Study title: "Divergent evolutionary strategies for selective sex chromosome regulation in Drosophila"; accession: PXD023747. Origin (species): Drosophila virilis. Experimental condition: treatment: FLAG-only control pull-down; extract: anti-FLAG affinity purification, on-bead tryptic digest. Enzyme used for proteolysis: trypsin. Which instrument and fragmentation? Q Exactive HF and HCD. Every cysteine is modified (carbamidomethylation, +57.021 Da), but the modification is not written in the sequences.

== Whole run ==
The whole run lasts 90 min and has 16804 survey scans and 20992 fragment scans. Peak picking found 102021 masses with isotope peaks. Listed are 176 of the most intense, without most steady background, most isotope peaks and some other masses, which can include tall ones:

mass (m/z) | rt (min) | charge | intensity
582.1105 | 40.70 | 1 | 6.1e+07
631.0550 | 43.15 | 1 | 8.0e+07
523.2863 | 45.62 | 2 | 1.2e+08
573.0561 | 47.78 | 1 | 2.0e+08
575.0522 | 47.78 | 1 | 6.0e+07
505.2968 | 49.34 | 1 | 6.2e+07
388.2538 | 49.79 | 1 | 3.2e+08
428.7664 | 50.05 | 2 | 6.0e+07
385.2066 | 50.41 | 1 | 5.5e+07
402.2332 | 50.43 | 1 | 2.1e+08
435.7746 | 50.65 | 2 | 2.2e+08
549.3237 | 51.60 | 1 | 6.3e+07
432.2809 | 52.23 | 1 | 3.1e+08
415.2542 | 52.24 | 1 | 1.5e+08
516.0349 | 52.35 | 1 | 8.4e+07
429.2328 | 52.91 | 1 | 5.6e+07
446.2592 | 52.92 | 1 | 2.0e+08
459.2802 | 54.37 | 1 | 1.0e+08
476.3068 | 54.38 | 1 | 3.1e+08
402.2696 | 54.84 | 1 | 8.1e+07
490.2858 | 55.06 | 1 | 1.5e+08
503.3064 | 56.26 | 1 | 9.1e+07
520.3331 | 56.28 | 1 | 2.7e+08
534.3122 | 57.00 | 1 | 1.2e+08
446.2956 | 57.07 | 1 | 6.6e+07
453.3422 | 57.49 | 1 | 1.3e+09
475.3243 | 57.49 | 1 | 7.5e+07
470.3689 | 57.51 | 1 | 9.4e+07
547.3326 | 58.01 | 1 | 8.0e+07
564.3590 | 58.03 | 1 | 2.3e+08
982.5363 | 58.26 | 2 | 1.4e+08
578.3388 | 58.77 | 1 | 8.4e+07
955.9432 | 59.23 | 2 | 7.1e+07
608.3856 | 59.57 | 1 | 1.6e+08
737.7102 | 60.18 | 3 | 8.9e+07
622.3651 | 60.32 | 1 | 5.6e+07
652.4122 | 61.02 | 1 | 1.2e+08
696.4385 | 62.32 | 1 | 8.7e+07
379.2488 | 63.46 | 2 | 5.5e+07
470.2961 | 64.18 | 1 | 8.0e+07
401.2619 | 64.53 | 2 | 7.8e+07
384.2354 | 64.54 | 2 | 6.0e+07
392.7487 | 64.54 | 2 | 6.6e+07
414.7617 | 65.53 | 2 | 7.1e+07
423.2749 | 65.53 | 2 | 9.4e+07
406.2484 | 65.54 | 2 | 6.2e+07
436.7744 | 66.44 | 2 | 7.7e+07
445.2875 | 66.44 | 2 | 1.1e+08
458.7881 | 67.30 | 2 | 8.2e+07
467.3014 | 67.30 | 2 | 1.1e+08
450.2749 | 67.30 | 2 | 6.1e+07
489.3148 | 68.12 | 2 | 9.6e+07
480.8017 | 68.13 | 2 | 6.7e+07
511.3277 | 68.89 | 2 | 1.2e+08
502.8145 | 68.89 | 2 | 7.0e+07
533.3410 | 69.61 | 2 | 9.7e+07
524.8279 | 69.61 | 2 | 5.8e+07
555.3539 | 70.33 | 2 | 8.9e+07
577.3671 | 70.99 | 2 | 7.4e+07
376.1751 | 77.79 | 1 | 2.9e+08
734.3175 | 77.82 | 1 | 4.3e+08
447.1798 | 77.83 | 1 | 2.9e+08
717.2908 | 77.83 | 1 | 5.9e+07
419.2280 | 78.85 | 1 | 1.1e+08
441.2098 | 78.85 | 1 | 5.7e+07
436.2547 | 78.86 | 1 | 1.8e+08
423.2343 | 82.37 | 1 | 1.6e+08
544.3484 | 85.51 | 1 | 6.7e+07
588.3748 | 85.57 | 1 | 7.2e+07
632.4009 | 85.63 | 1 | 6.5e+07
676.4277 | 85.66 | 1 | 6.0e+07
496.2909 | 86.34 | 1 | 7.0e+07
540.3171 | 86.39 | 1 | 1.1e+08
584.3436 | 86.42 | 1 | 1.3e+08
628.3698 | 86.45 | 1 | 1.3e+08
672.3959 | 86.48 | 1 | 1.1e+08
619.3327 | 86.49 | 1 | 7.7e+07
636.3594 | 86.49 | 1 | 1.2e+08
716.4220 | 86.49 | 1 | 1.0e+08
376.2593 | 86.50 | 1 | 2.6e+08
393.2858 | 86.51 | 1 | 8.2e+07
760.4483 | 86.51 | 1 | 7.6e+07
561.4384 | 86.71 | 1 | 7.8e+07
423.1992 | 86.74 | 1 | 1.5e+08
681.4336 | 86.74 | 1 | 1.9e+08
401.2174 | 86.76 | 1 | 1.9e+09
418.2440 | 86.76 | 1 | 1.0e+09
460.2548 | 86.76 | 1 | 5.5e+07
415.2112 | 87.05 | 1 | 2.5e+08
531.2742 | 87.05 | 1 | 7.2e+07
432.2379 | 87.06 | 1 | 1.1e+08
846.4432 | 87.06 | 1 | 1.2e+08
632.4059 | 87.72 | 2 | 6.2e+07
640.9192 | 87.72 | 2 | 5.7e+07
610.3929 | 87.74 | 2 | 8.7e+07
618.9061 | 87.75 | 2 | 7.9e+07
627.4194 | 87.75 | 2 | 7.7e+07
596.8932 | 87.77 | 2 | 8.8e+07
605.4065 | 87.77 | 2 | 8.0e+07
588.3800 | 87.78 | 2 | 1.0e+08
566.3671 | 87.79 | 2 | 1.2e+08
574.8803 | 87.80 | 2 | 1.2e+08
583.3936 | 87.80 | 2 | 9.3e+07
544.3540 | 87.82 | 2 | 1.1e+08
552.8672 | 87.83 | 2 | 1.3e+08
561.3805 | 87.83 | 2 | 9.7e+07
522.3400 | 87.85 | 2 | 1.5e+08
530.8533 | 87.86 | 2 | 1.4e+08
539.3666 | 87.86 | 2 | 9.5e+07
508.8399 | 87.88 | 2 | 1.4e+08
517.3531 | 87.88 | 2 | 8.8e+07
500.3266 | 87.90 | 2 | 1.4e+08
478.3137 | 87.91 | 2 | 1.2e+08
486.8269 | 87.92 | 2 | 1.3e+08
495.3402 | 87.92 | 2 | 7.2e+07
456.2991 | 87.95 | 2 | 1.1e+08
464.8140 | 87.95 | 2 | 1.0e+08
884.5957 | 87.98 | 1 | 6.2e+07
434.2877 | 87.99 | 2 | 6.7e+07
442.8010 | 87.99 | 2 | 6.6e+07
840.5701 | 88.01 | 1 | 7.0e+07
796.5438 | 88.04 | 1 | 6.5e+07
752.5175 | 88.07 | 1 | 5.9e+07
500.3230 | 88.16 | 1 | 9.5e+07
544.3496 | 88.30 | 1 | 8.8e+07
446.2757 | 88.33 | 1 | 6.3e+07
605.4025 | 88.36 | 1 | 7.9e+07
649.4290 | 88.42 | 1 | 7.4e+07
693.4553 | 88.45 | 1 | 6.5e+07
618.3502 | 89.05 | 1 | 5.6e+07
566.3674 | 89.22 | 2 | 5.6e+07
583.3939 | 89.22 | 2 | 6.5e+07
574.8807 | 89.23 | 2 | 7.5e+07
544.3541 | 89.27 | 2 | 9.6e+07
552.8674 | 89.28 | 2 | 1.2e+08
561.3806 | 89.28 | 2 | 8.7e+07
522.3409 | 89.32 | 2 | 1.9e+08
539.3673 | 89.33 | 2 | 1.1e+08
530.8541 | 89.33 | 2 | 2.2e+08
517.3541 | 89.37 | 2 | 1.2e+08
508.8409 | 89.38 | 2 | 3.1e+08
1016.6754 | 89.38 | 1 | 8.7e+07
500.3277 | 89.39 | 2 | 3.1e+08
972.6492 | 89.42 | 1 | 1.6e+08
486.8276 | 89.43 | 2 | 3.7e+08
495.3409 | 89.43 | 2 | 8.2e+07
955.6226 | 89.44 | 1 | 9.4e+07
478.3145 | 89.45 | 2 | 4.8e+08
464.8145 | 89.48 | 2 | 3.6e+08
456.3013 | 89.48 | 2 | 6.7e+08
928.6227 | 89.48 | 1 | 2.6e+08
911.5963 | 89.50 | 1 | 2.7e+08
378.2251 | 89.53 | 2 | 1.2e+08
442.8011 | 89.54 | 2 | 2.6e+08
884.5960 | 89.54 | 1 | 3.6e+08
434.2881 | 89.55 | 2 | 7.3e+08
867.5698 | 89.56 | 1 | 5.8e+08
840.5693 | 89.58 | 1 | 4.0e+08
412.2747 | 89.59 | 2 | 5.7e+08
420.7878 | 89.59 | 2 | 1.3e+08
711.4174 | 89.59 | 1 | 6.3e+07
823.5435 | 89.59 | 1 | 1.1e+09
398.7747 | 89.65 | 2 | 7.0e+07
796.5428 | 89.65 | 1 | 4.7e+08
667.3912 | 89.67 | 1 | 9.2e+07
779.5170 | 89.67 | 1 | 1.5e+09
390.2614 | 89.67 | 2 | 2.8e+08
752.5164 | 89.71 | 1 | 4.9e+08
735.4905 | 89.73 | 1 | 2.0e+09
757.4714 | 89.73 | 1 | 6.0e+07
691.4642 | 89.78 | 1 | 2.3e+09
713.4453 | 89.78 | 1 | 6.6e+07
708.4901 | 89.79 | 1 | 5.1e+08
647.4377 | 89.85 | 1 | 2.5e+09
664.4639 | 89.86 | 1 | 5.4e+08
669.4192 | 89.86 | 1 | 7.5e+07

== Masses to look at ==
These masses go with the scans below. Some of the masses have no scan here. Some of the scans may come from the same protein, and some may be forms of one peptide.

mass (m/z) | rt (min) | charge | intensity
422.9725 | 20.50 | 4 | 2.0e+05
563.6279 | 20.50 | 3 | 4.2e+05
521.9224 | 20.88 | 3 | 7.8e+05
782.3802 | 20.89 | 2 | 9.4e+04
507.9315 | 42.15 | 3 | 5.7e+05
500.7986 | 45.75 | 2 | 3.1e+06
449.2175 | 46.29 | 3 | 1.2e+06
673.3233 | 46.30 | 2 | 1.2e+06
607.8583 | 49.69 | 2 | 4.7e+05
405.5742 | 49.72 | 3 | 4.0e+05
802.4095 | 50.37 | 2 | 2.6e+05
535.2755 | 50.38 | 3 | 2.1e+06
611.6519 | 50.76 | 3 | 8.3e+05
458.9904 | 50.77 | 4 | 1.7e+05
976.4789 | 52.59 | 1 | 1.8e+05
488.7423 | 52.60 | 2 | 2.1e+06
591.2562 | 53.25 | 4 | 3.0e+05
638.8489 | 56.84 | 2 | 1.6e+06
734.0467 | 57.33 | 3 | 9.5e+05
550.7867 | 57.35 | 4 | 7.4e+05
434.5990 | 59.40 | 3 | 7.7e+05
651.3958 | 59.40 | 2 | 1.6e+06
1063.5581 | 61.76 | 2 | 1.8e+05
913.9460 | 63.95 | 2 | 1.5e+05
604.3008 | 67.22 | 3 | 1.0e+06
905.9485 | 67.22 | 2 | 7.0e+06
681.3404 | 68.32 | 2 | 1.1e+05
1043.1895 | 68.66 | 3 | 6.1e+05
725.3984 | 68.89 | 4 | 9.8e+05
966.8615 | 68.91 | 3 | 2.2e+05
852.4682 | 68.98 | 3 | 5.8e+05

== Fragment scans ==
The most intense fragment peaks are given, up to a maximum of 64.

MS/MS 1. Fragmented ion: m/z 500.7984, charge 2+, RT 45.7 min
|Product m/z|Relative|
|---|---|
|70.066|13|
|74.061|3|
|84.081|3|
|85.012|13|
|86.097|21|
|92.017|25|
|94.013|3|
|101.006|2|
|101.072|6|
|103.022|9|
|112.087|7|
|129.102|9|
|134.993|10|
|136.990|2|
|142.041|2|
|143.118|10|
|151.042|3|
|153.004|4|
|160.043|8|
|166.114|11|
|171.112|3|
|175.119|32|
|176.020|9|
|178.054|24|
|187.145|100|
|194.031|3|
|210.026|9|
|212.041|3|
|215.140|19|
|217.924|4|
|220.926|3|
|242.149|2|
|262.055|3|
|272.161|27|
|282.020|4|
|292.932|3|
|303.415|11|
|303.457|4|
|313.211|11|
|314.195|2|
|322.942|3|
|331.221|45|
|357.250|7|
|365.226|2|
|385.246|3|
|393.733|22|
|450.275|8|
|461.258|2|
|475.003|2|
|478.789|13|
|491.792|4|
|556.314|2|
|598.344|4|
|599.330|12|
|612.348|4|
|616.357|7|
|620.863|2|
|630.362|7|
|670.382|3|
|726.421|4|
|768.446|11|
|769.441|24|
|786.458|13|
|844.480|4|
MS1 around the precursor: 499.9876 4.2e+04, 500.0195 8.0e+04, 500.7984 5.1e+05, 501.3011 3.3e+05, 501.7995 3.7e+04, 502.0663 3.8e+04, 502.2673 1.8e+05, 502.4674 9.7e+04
Assignments:
  175.12 y1 +R
  331.22 y2 +R
  616.36 y5 +AVD
  365.23 y6++ +I
  786.46 y7 +G
  393.73 y7++
  450.28 y8++ +I
  215.14 b2 +TI
  272.16 b3 +G
  385.25 b4 +I
  670.38 b7 +AVD
  313.21 y2-H2O
  314.20 y2-NH3
  598.34 y5-H2O
  599.33 y5-NH3
  768.45 y7-H2O
  769.44 y7-NH3
  74.06 a1
  187.15 a2
  357.25 a4
  491.79 precursor-H2O++
  143.12 IG-CO internal
  171.11 IG internal
  242.15 GIA internal
  86.10 L/I immonium
  112.09 R-NH3 immonium
Peptide: TIGIAVDRR
Chance of being right: 0.99

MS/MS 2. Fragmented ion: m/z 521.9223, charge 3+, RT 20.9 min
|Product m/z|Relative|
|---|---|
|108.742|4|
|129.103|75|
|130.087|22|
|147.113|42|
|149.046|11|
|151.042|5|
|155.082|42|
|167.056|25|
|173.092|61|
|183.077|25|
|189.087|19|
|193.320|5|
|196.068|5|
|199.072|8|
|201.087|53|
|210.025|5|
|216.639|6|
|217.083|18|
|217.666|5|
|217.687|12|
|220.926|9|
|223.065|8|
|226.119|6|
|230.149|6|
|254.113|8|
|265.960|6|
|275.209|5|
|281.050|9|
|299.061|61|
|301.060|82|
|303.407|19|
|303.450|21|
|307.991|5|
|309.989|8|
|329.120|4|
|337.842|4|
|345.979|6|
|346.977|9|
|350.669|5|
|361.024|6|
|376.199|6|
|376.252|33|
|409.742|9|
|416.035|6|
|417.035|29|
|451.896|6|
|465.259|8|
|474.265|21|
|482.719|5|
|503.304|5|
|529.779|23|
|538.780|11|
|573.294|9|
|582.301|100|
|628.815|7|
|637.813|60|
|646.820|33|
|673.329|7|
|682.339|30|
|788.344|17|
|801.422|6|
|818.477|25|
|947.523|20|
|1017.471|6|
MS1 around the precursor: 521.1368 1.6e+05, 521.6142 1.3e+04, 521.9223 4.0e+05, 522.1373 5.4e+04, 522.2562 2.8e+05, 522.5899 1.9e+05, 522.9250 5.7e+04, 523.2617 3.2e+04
Assignments:
  147.11 y1 +K
  275.21 y2 +K
  376.25 y3 +T
  818.48 y8
  409.74 y8++
  947.52 y9 +E
  474.27 y9++
  538.78 y10++ +E
  582.30 y11++ +S
  646.82 y12++ +E
  682.34 y13++ +A
  201.09 b2 +EA
  129.10 y1-H2O
  130.09 y1-NH3
  465.26 y9-H2O++
  529.78 y10-H2O++
  573.29 y11-H2O++
  637.81 y12-H2O++
  673.33 y13-H2O++
  183.08 b2-H2O
  254.11 b3-H2O
  173.09 a2
  189.09 ES-CO internal
  199.07 ES-H2O internal
  217.08 ES internal
  230.15 TK internal
Peptide: EAAESEEGAKADTKK
Chance of being right: 0.99

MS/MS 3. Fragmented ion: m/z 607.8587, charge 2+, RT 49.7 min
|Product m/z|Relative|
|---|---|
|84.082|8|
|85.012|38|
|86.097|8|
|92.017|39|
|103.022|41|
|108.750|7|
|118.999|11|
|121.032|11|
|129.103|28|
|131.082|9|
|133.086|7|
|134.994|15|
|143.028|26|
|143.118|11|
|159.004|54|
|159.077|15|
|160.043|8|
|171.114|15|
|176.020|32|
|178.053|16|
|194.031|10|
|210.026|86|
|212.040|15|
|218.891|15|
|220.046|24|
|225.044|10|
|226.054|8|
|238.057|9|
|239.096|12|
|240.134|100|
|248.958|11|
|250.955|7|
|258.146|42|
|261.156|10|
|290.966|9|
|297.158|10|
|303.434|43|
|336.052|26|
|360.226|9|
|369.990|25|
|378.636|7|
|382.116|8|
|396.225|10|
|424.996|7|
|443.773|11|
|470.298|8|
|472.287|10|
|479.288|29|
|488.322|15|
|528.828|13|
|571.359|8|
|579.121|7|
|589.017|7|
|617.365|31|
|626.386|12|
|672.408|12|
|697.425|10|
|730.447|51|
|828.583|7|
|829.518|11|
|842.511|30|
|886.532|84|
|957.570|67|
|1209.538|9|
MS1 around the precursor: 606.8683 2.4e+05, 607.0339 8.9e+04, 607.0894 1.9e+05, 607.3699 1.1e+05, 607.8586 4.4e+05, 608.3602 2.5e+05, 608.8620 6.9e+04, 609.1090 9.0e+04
Assignments:
  261.16 y2 +NK
  360.23 y3 +V
  488.32 y4 +K
  617.37 y5 +E
  730.45 y6 +I
  829.52 y7 +V
  886.53 y8 +G
  443.77 y8++
  957.57 y9 +A
  479.29 y9++
  528.83 y10++ +V
  159.08 b2 +AS
  258.15 b3 +V
  129.10 y1-H2O
  240.13 b3-H2O
  131.08 a2
  470.30 VIEK internal
  84.08 K-NH3 immonium
  86.10 L/I immonium
Peptide: ASVAGVIEKVNK
Chance of being right: 0.99

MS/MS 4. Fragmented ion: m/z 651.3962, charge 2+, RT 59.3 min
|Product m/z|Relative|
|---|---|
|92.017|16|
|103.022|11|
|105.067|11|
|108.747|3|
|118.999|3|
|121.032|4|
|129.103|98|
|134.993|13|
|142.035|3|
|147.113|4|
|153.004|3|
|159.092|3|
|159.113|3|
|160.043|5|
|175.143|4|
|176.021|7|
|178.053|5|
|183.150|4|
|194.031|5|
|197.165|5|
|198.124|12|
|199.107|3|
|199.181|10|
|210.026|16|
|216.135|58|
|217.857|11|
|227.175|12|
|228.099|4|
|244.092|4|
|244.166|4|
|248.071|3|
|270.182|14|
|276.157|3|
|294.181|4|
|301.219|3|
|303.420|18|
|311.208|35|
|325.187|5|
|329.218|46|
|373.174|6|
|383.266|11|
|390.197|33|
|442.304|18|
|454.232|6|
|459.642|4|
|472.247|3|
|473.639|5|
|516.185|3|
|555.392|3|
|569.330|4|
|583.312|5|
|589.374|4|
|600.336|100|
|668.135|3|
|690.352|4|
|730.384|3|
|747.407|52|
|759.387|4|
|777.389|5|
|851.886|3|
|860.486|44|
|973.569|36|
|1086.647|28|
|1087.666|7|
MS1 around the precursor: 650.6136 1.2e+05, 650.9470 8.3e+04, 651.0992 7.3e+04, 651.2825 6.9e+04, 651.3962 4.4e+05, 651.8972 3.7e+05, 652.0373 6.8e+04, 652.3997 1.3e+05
Assignments:
  147.11 y1 +K
  276.16 y2 +E
  390.20 y3 +N
  600.34 y5 +PI
  747.41 y6 +F
  860.49 y7 +L
  973.57 y8 +I
  1086.65 y9 +L
  216.14 b2 +SK
  329.22 b3 +L
  442.30 b4 +I
  555.39 b5 +L
  129.10 y1-H2O
  373.17 y3-NH3
  583.31 y5-NH3
  730.38 y6-NH3
  198.12 b2-H2O
  199.11 b2-NH3
  311.21 b3-H2O
  569.33 b10-H2O++
  301.22 a3
  199.18 LI-CO internal
  227.18 LI internal
  244.09 NE internal
  325.19 PIN internal
  454.23 PINE internal
Peptide: SKLILFPINEK
Chance of being right: 0.99

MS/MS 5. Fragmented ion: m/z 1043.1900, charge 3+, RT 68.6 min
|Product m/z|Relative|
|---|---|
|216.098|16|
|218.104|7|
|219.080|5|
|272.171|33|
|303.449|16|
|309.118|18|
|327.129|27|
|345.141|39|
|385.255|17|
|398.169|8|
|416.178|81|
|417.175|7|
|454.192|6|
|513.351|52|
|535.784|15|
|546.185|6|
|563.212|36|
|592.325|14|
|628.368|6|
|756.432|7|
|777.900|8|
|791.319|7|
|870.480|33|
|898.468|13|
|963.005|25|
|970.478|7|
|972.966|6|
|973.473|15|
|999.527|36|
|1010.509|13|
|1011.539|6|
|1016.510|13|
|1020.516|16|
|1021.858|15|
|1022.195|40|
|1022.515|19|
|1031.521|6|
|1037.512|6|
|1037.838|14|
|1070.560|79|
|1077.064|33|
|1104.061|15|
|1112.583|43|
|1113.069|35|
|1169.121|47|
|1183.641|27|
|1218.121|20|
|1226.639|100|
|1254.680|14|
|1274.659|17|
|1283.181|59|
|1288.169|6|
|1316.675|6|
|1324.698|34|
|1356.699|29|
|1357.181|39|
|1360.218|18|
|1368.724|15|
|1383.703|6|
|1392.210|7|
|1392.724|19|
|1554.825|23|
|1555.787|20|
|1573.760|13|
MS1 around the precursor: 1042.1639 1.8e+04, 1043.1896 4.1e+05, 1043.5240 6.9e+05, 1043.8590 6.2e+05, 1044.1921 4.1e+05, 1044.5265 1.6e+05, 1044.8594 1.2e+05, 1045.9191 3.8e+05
Assignments:
  272.17 y2 +PR
  385.26 y3 +L
  513.35 y4 +K
  628.37 y5 +D
  756.43 y6 +Q
  870.48 y7 +N
  999.53 y8 +E
  1070.56 y9 +A
  535.78 y9++
  1183.64 y10 +L
  592.33 y10++
  1254.68 y11 +A
  1368.72 y12 +N
  1554.83 y13 +W
  777.90 y13++
  963.01 y16++ +RVD
  1020.52 y17++ +D
  1077.06 y18++ +L
  1112.58 y19++ +A
  1169.12 y20++ +L
  1226.64 y21++ +D
  1283.18 y22++ +I
  1356.70 y23++ +M[Oxidation]
  1392.21 y24++ +A
  345.14 b3 +[Acetyl]-STN
  416.18 b4 +A
  563.21 b5 +M[Oxidation]
  791.32 b7 +ID
  1573.76 b14
  972.97 b17++ +WNA
  1104.06 y19-NH3++
  1218.12 y21-NH3++
  1274.66 y22-NH3++
  1324.70 y23-CH4SO++
  1360.22 y24-CH4SO++
  1383.70 y24-NH3++
  327.13 b3-H2O
  398.17 b4-H2O
  546.19 b5-NH3
  1021.86 precursor-CH4SO+++
  1037.51 precursor-NH3+++
  216.10 TN internal
  219.08 AM[Oxidation] internal
  1022.20 precursor-CH4SO+++ M+1
  1037.84 precursor-NH3+++ M+1
Peptide: [Acetyl]-STNAM[Oxidation]IDLALDRVDWNALAENQDKLPR
Chance of being right: 0.99

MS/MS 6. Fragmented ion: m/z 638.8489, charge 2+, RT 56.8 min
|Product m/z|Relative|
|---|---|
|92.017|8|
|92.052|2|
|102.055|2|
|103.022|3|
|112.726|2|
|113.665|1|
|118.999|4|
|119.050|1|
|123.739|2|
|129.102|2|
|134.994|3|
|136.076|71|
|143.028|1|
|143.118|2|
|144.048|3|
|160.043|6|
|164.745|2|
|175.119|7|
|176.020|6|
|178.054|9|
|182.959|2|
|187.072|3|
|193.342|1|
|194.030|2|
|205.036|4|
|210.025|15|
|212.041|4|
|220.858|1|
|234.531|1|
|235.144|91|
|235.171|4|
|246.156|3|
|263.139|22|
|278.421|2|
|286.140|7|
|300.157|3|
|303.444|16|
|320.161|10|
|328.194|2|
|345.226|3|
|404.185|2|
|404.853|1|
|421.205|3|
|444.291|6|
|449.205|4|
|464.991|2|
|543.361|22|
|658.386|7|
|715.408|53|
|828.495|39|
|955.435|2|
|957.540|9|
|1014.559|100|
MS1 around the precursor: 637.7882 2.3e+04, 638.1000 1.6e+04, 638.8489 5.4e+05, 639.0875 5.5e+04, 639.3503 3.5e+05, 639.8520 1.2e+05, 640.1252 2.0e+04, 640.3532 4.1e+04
Assignments:
  175.12 y1 +R
  246.16 y2 +A
  345.23 y3 +V
  444.29 y4 +V
  543.36 y5 +V
  658.39 y6 +D
  715.41 y7 +G
  828.50 y8 +I
  957.54 y9 +E
  1014.56 y10 +G
  263.14 b2 +YV
  320.16 b3 +G
  449.21 b4 +E
  328.19 y3-NH3
  235.14 a2
  421.21 a4
  187.07 GE internal
  286.14 VGE internal
  300.16 GEI internal
  102.06 E immonium
  136.08 Y immonium
Peptide: YVGEIGDVVVAR
Chance of being right: 0.99

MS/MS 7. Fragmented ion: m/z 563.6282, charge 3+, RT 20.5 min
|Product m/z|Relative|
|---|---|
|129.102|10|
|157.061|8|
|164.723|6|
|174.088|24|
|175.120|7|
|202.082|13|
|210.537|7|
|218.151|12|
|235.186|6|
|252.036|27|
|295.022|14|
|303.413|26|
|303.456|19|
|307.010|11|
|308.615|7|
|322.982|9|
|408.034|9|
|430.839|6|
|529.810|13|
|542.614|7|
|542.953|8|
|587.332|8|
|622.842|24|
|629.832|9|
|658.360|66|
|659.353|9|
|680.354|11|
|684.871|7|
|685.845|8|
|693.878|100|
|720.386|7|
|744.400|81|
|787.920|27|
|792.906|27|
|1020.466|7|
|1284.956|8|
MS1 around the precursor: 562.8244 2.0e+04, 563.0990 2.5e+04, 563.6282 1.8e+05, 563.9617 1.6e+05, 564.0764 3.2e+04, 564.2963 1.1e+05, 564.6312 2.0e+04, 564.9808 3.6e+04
Assignments:
  529.81 y9++
  622.84 y11++ +AD
  658.36 y12++ +A
  693.88 y13++ +A
  744.40 y14++ +T
  787.92 y15++ +S
  202.08 b2 +NS
  129.10 y1-H2O
  684.87 y13-H2O++
  174.09 a2
Peptide: NSTAAADEKSRRPASK
Chance of being right: 0.90

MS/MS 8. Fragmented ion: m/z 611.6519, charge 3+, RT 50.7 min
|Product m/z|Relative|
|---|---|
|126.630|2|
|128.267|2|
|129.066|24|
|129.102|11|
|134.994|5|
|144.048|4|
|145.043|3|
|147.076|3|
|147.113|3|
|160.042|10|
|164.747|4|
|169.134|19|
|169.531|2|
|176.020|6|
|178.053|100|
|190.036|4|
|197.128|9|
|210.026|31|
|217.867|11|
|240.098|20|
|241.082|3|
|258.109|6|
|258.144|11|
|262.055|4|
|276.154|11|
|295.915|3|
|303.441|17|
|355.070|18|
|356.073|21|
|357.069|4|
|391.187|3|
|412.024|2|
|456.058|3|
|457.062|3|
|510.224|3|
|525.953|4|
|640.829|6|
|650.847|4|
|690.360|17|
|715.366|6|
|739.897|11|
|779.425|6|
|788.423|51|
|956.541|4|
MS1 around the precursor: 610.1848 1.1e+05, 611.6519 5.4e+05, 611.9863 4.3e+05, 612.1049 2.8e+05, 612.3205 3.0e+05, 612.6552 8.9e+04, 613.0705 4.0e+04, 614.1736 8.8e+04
Assignments:
  147.11 y1 +K
  276.15 y2 +E
  391.19 y3 +D
  640.83 y10++
  690.36 y11++ +V
  739.90 y12++ +V
  788.42 y13++ +P
  525.95 y13+++
  258.11 b2 +EQ
  129.10 y1-H2O
  258.14 y2-H2O
  779.43 y13-H2O++
  240.10 b2-H2O
  241.08 b2-NH3
Peptide: EQPVVEFREVTKDEK
Chance of being right: 0.99

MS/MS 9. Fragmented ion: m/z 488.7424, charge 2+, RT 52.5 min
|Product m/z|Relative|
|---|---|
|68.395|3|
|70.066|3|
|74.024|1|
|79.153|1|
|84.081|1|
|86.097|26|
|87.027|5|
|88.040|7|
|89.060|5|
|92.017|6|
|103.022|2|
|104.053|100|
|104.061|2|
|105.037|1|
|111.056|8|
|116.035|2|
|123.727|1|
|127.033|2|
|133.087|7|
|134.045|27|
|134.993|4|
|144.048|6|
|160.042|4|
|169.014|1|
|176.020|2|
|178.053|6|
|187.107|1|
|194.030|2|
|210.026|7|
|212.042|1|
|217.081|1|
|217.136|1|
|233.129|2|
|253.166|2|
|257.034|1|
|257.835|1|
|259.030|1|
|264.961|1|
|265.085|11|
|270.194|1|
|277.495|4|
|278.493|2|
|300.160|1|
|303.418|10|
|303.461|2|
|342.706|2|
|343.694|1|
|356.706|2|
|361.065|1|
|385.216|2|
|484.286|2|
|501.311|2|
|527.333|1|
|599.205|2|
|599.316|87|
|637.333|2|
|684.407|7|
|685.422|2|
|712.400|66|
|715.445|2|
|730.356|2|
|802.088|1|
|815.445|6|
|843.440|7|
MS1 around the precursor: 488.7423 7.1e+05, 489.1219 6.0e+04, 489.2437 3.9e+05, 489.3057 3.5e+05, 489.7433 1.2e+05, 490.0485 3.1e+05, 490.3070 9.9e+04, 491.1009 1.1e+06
Assignments:
  134.05 y1 +D
  265.09 y2 +M
  270.19 b2 +LR
  385.22 b3 +D
  484.29 b4 +V
  599.32 b5 +D
  300.16 b5++
  712.40 b6 +L
  356.71 b6++
  843.44 b7 +M
  116.04 y1-H2O
  253.17 b2-NH3
  684.41 a6
  815.45 a7
  86.10 L/I immonium
  88.04 D immonium
  104.05 M immonium
Peptide: LRDVDLMD
Chance of being right: 0.98

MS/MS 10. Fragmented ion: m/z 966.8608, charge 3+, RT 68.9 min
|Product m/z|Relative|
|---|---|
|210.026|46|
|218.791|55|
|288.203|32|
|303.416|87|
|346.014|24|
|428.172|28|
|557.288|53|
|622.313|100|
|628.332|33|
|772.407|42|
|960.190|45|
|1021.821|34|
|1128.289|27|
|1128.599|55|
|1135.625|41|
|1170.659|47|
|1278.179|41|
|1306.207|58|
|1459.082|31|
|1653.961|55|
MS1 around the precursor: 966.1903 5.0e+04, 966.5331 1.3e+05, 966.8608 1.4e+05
Assignments:
  288.20 y2 +LR
  628.33 y6
  1653.96 y16
  1170.66 y22++
  557.29 b4
  1128.60 b9
  622.31 b10++ +D
  960.19 precursor-H2O+++
Peptide: WRVDTNSRLDSVLLLSSVNLPGGELR with an M+2 precursor
Chance of being right: 0.60

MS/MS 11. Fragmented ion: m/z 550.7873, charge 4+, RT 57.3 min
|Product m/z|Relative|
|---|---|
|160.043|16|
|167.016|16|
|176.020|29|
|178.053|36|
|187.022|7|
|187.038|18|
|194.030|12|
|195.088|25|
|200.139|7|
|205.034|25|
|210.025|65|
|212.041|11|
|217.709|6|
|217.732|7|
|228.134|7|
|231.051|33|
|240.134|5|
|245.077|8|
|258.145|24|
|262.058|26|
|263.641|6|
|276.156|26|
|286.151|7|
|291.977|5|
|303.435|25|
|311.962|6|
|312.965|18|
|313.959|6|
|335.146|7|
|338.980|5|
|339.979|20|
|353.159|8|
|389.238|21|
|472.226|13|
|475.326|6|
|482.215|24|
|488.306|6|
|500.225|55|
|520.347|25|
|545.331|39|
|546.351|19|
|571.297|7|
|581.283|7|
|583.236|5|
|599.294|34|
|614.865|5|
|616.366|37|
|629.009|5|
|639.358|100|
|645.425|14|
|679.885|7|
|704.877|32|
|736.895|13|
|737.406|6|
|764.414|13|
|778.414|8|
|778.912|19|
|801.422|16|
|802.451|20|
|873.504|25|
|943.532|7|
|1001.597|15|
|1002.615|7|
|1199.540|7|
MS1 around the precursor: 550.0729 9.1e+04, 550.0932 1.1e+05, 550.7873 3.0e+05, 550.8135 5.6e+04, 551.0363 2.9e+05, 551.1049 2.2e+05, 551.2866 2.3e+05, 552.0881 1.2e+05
Assignments:
  276.16 y2 +EK
  389.24 y3 +I
  488.31 y4 +V
  545.33 y5 +G
  616.37 y6 +A
  873.50 y9 +ASV
  1001.60 y10 +K
  614.87 y12++ +NI
  736.90 y14++ +DE
  801.42 y15++ +E
  195.09 b2 +GH
  353.16 b4 +GT
  500.23 b5 +F
  599.29 b6 +V
  1199.54 b11
  258.15 y2-H2O
  335.15 b4-H2O
  482.22 b5-H2O
  581.28 b6-H2O
  571.30 a6
  228.13 VAG internal
Peptide: GHGTFVEDENIKASVAGVIEK
Chance of being right: 0.99

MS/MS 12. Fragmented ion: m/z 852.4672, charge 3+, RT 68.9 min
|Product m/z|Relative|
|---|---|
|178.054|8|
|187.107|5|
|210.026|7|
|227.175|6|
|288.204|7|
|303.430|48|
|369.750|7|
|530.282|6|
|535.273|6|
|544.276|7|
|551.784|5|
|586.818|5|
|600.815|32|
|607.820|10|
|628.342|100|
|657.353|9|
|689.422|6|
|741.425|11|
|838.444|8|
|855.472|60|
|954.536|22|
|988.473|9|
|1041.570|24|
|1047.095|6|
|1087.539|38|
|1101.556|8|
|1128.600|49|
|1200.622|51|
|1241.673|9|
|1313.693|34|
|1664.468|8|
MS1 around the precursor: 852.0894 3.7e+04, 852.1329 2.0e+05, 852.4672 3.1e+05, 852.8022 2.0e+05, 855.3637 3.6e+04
Assignments:
  288.20 y2 +LR
  628.34 y6
  741.43 y7 +L
  855.47 y8 +N
  954.54 y9 +V
  1041.57 y10 +S
  1128.60 y11 +S
  988.47 b9
  1087.54 b10 +V
  544.28 b10++
  1200.62 b11 +L
  600.82 b11++
  657.35 b12++ +L
  838.44 y8-NH3
  535.27 b10-H2O++
  187.11 a2
  227.18 LL internal
Peptide: VDTNSRLDSVLLLSSVNLPGGELR with an M+1 precursor
Chance of being right: 0.90

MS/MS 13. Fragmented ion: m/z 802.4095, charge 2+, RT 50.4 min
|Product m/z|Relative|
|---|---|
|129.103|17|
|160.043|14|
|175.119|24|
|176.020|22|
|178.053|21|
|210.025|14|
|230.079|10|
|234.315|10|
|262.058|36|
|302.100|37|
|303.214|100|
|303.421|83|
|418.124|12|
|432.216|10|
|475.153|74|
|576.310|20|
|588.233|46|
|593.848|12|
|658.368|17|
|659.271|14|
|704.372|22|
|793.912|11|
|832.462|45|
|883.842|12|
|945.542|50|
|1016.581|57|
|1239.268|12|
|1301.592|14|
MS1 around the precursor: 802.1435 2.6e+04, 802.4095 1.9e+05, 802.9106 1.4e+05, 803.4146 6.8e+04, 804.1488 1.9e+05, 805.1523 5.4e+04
Assignments:
  175.12 y1 +R
  303.21 y2 +K
  576.31 y5 +GTD
  704.37 y6 +Q
  832.46 y7 +K
  945.54 y8 +L
  1016.58 y9 +A
  593.85 y11++ +GI
  658.37 y12++ +E
  418.12 b3 +[Acetyl]-MDE
  475.15 b4 +G
  588.23 b5 +I
  659.27 b6 +A
  1301.59 b12
  302.10 DEG internal
Peptide: [Acetyl]-MDEGIALKQGTDKR
Chance of being right: 0.99

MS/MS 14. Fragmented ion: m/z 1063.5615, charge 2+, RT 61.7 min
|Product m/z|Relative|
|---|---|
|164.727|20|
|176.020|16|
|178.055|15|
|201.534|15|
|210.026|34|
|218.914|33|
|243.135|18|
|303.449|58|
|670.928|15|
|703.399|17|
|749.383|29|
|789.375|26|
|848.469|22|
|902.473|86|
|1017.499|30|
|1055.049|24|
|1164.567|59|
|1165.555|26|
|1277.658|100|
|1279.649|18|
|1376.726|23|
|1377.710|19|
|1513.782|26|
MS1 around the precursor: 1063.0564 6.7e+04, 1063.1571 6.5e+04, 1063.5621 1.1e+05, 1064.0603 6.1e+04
Assignments:
  902.47 y8
  1017.50 y9 +D
  1164.57 y10 +F
  1277.66 y11 +I
  1376.73 y12 +V
  1513.78 y13 +H
  243.14 b2 +EL
  848.47 b7
Peptide: ELLQQHVIFDIGEQTQAR with an M+1 precursor
Chance of being right: 0.90

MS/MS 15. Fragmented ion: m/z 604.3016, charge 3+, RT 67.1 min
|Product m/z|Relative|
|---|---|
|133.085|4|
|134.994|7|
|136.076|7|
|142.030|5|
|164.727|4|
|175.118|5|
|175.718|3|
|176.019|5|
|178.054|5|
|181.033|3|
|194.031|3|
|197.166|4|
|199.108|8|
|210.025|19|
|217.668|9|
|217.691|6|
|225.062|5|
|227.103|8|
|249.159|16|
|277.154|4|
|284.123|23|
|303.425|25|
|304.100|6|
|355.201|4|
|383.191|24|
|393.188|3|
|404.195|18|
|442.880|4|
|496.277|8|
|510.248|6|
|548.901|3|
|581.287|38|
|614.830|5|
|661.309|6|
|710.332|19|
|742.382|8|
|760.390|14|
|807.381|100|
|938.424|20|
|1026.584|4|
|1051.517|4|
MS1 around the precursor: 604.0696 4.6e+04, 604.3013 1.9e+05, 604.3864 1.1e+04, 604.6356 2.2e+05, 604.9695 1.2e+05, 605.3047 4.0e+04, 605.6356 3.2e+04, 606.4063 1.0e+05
Assignments:
  175.12 y1 +R
  510.25 y4 +GFM
  581.29 y5 +A
  710.33 y6 +E
  807.38 y7 +P
  404.20 y7++
  938.42 y8 +M
  1051.52 y9 +L
  277.15 b2 +IY
  661.31 b6
  760.39 b7 +V
  742.38 b7-H2O
  249.16 a2
  199.11 TP internal
  227.10 PE internal
  284.12 PGE internal
  383.19 PGEV internal
  496.28 PGEVL internal
  136.08 Y immonium
Peptide: IYTPGEVLMPEAGFMR
Chance of being right: 0.99

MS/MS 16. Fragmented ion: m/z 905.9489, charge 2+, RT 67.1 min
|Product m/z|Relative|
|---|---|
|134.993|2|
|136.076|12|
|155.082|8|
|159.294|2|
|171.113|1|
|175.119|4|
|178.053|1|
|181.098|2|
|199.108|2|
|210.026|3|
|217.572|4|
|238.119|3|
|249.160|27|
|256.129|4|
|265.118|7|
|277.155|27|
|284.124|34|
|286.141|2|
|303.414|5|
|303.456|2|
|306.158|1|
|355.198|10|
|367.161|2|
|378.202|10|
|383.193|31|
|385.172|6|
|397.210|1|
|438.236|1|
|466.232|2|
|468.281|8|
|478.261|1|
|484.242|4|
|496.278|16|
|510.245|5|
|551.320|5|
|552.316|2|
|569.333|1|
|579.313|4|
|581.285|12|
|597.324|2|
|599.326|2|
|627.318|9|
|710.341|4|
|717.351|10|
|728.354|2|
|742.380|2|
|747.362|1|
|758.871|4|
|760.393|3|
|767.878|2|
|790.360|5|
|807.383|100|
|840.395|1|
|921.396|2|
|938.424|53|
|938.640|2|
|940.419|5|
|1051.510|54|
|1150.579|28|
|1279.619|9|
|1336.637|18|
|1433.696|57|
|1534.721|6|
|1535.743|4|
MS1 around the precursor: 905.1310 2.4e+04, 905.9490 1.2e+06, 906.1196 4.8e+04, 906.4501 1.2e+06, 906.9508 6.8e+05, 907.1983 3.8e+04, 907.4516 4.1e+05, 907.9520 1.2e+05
Same neutral mass as scan 15, at another charge and at about the same time. Shared peaks include that scan's b7, y1, y4, y5, y6, y7, y8 and y9.
Assignments:
  175.12 y1 +R
  306.16 y2 +M
  510.25 y4 +GF
  581.29 y5 +A
  710.34 y6 +E
  807.38 y7 +P
  938.42 y8 +M
  1051.51 y9 +L
  1150.58 y10 +V
  1279.62 y11 +E
  1336.64 y12 +G
  1433.70 y13 +P
  717.35 y13++
  1534.72 y14 +T
  767.88 y14++
  277.16 b2 +IY
  378.20 b3 +T
  760.39 b7
  790.36 y7-NH3
  921.40 y8-NH3
  758.87 y14-H2O++
  840.40 y15-H2O++
  742.38 b7-H2O
  249.16 a2
  155.08 PG internal
  171.11 TP-CO internal
  181.10 TP-H2O internal
  199.11 TP internal
  238.12 TPG-H2O internal
  256.13 TPG internal
  265.12 YT internal
  284.12 PGE internal
  286.14 GEV internal
  383.19 PGEV internal
  385.17 TPGE internal
  496.28 PGEVL internal
  627.32 PGEVLM internal
  136.08 Y immonium
Peptide: IYTPGEVLMPEAGFMR
Chance of being right: 0.99

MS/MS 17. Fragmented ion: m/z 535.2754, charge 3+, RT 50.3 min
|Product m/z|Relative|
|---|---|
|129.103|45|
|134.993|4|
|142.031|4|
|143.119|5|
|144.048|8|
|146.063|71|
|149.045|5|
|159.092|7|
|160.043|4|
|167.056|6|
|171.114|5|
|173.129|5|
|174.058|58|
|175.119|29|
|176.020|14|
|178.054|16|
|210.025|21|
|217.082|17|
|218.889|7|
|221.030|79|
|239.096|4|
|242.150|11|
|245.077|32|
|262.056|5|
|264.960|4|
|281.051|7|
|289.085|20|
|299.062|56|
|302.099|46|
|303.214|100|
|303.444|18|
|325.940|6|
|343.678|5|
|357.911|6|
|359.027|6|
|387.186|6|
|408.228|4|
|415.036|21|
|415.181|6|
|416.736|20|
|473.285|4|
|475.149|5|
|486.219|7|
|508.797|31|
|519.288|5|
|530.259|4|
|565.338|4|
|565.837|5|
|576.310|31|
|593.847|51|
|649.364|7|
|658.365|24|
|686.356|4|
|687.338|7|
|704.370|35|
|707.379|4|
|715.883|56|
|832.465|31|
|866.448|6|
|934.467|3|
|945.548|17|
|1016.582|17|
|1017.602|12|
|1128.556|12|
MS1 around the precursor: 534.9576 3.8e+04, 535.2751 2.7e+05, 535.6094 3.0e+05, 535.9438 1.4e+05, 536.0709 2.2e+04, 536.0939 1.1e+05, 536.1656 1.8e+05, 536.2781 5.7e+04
The same neutral mass as scan 13, at another charge and at about the same time. Recurring here: scan 13's y2, y5, y6, y7, y8, y9, y11++ and y12++.
Assignments:
  175.12 y1 +R
  303.21 y2 +K
  519.29 y4 +TD
  576.31 y5 +G
  704.37 y6 +Q
  832.47 y7 +K
  416.74 y7++
  945.55 y8 +L
  1016.58 y9 +A
  508.80 y9++
  565.34 y10++ +I
  593.85 y11++ +G
  658.37 y12++ +E
  715.88 y13++ +D
  174.06 b1 +[Acetyl]-M
  289.09 b2 +D
  475.15 b4 +EG
  686.36 y6-H2O
  687.34 y6-NH3
  343.68 y6-H2O++
  649.36 y12-H2O++
  146.06 a1
  143.12 GI-CO internal
  171.11 GI internal
  217.08 TD internal
  242.15 GIA internal
  245.08 DE internal
  302.10 DEG internal
  415.18 DEGI internal
  565.84 y10++ M+1
Peptide: [Acetyl]-MDEGIALKQGTDKR
Chance of being right: 0.99

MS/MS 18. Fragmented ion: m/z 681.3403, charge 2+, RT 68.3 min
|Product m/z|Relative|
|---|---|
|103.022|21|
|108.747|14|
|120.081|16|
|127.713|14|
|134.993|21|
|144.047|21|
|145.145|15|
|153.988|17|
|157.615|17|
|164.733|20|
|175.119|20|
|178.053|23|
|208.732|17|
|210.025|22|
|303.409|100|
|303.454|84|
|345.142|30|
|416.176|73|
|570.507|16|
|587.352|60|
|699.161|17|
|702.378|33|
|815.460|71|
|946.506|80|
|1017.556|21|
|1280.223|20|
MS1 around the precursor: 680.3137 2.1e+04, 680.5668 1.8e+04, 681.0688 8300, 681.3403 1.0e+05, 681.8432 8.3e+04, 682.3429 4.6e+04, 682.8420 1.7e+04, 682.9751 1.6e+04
Assignments:
  175.12 y1 +R
  587.35 y5
  702.38 y6 +D
  815.46 y7 +I
  946.51 y8 +M
  1017.56 y9 +A
  345.14 b3 +[Acetyl]-STN
  416.18 b4 +A
Peptide: [Acetyl]-STNAMIDLALDR
Chance of being right: 0.99

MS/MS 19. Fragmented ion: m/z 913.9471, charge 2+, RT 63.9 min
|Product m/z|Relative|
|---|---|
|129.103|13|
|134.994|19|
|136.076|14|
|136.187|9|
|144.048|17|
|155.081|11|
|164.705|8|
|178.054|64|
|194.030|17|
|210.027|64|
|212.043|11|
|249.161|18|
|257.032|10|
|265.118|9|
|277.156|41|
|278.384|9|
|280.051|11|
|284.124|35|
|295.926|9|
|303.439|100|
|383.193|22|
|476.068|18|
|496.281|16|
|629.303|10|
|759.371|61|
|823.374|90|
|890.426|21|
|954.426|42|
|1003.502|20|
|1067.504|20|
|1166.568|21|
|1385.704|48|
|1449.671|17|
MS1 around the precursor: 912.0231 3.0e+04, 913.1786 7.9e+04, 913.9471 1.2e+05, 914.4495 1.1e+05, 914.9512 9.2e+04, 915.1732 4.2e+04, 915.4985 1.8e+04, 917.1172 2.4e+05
Relative to scan 16, the neutral mass is about 16.00 Da heavier. Recurring here: that scan's b2. Shifted by that mass: that scan's y7 to 823.37, y8 to 954.43, y9 to 1067.50, y10 to 1166.57, y13 to 1449.67.
Assignments:
  823.37 y7
  954.43 y8 +M
  1067.50 y9 +L
  1166.57 y10 +V
  1449.67 y13 +PGE
  277.16 b2 +IY
  1003.50 y9-CH4SO
  249.16 a2
  284.12 PGE internal
  383.19 PGEV internal
  496.28 PGEVL internal
  136.08 Y immonium
Peptide: IYTPGEVLMPEAGFM[Oxidation]R
Chance of being right: 0.90

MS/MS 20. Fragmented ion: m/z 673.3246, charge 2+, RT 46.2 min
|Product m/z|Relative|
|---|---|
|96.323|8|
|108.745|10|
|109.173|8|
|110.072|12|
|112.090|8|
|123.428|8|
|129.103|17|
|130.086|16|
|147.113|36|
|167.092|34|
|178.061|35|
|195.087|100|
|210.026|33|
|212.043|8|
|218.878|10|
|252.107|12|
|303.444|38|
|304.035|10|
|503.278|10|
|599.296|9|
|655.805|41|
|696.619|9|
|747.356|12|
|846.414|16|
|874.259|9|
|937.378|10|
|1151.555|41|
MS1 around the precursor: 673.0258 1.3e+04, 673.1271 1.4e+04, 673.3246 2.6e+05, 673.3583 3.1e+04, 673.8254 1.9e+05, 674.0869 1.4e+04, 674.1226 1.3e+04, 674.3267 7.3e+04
Relative to scan 11, this peptide measures about 854.49 Da lighter. The peaks in common include scan 11's b2 and b6. Moved by the same mass: that scan's y10 to 147.11 (y1 here).
Assignments:
  147.11 y1 +K
  503.28 y4 +ENI
  747.36 y6 +ED
  846.41 y7 +V
  1151.56 y10 +GTF
  195.09 b2 +GH
  252.11 b3 +G
  599.30 b6 +TFV
  129.10 y1-H2O
  130.09 y1-NH3
  167.09 a2
  110.07 H immonium
Peptide: GHGTFVEDENIK
Chance of being right: 0.99

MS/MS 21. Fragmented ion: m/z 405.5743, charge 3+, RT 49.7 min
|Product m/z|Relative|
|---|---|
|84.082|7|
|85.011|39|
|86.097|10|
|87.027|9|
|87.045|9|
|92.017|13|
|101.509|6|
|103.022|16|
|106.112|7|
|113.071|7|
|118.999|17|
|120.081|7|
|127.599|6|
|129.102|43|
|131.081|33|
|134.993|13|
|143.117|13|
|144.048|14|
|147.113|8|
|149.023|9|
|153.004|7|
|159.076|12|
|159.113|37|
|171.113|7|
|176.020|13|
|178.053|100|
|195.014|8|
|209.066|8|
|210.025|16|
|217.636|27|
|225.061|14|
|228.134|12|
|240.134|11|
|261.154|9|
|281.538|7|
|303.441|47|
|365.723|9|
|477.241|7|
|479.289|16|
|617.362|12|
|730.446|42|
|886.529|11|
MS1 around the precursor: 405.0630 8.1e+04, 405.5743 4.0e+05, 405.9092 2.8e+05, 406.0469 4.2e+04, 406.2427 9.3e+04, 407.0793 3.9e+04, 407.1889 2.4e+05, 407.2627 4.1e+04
The same neutral mass as scan 3, in a different charge state and at about the same time. Recurring here: scan 3's b2, y2, y5, y6, y8 and y9++.
Assignments:
  147.11 y1 +K
  261.15 y2 +N
  131.08 y2++
  617.36 y5 +EKV
  730.45 y6 +I
  365.72 y6++
  886.53 y8 +GV
  479.29 y9++ +A
  159.08 b2 +AS
  129.10 y1-H2O
  240.13 b3-H2O
  228.13 VAG internal
  84.08 K-NH3 immonium
  86.10 L/I immonium
Peptide: ASVAGVIEKVNK
Chance of being right: 0.99

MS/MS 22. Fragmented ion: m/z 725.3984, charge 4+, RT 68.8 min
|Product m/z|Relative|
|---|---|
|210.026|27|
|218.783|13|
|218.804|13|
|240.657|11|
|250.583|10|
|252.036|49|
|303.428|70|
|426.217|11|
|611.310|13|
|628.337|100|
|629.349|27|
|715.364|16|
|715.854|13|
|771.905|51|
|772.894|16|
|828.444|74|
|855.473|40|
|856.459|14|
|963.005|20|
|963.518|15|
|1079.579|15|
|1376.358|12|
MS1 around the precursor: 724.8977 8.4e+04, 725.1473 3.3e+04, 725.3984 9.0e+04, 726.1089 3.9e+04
Assignments:
  628.34 y6
  855.47 y8 +NL
  715.36 b12++
  771.91 b13++ +L
  828.44 b14++ +L
  611.31 y6-NH3
  963.01 b17-H2O++
  963.52 b17-NH3++
Peptide: WRVDTNSRLDSVLLLSSVNLPGGELR with an M+2 precursor
Chance of being right: 0.60

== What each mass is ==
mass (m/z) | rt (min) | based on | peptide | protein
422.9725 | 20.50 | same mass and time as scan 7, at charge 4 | NSTAAADEKSRRPASK | Uncharacterized protein, isoform C (B4M0B7)
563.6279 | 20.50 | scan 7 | NSTAAADEKSRRPASK | Uncharacterized protein, isoform C (B4M0B7)
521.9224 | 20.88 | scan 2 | EAAESEEGAKADTKK | Large ribosomal subunit protein eL13 (B4M9F1)
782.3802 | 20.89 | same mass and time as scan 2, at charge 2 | EAAESEEGAKADTKK | Large ribosomal subunit protein eL13 (B4M9F1)
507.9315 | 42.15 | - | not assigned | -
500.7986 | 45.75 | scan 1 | TIGIAVDRR | Large ribosomal subunit protein eL13 (B4M9F1)
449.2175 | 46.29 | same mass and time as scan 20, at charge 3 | GHGTFVEDENIK | Exosome complex component RRP4 (B4LLW4)
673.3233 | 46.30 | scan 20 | GHGTFVEDENIK | Exosome complex component RRP4 (B4LLW4)
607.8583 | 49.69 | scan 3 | ASVAGVIEKVNK | Exosome complex component RRP4 (B4LLW4)
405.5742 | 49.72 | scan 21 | ASVAGVIEKVNK | Exosome complex component RRP4 (B4LLW4)
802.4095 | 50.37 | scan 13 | [Acetyl]-MDEGIALKQGTDKR | Uncharacterized protein, isoform C (B4M0B7)
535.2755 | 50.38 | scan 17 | [Acetyl]-MDEGIALKQGTDKR | Uncharacterized protein, isoform C (B4M0B7)
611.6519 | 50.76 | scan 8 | EQPVVEFREVTKDEK | Large ribosomal subunit protein eL13 (B4M9F1)
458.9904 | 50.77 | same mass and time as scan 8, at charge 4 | EQPVVEFREVTKDEK | Large ribosomal subunit protein eL13 (B4M9F1)
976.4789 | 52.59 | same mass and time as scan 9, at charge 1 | LRDVDLMD | Exosome complex component RRP4 (B4LLW4)
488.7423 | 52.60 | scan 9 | LRDVDLMD | Exosome complex component RRP4 (B4LLW4)
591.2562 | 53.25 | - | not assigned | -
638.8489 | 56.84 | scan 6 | YVGEIGDVVVAR | Exosome complex component RRP4 (B4LLW4)
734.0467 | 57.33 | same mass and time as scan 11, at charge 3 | GHGTFVEDENIKASVAGVIEK | Exosome complex component RRP4 (B4LLW4)
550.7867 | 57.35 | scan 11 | GHGTFVEDENIKASVAGVIEK | Exosome complex component RRP4 (B4LLW4)
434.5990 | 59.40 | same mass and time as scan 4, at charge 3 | SKLILFPINEK | Large ribosomal subunit protein eL13 (B4M9F1)
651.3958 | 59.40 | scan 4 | SKLILFPINEK | Large ribosomal subunit protein eL13 (B4M9F1)
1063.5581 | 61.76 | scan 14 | ELLQQHVIFDIGEQTQAR with an M+1 precursor | Exosome complex component RRP4 (B4LLW4)
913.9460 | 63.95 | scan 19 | IYTPGEVLMPEAGFM[Oxidation]R | Exosome complex component RRP4 (B4LLW4)
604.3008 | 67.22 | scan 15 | IYTPGEVLMPEAGFMR | Exosome complex component RRP4 (B4LLW4)
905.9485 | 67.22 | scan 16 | IYTPGEVLMPEAGFMR | Exosome complex component RRP4 (B4LLW4)
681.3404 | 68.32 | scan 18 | [Acetyl]-STNAMIDLALDR | Exosome complex component RRP4 (B4LLW4)
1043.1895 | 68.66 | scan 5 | [Acetyl]-STNAM[Oxidation]IDLALDRVDWNALAENQDKLPR | Exosome complex component RRP4 (B4LLW4)
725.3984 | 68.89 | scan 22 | WRVDTNSRLDSVLLLSSVNLPGGELR with an M+2 precursor (uncertain) | Exosome complex component RRP4 (B4LLW4), if the peptide is right
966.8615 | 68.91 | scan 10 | WRVDTNSRLDSVLLLSSVNLPGGELR with an M+2 precursor (uncertain) | Exosome complex component RRP4 (B4LLW4), if the peptide is right
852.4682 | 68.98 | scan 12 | VDTNSRLDSVLLLSSVNLPGGELR with an M+1 precursor | Exosome complex component RRP4 (B4LLW4)

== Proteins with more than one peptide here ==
- Scans 1, 2, 4 and 8: 4 peptides of Large ribosomal subunit protein eL13 (Dvir\GJ17923, B4M9F1). These scans cover residues 92-100, 121-131, 159-173 and 200-214 of its 217 residues.
- Scans 3, 5, 6, 9, 11, 12, 14, 15, 16, 18, 19, 20 and 21: 10 peptides of Exosome complex component RRP4 (Dvir\GJ20003, B4LLW4). These scans cover residues 2-68, 79-90, 101-124 and 275-300 of its 300 residues. Scans 10 and 22 may belong here too.
- Scans 7, 13 and 17: 2 peptides of Uncharacterized protein, isoform C (Dvir\GJ24067, B4M0B7). These scans cover residues 1-14 and 817-832 of its 1332 residues.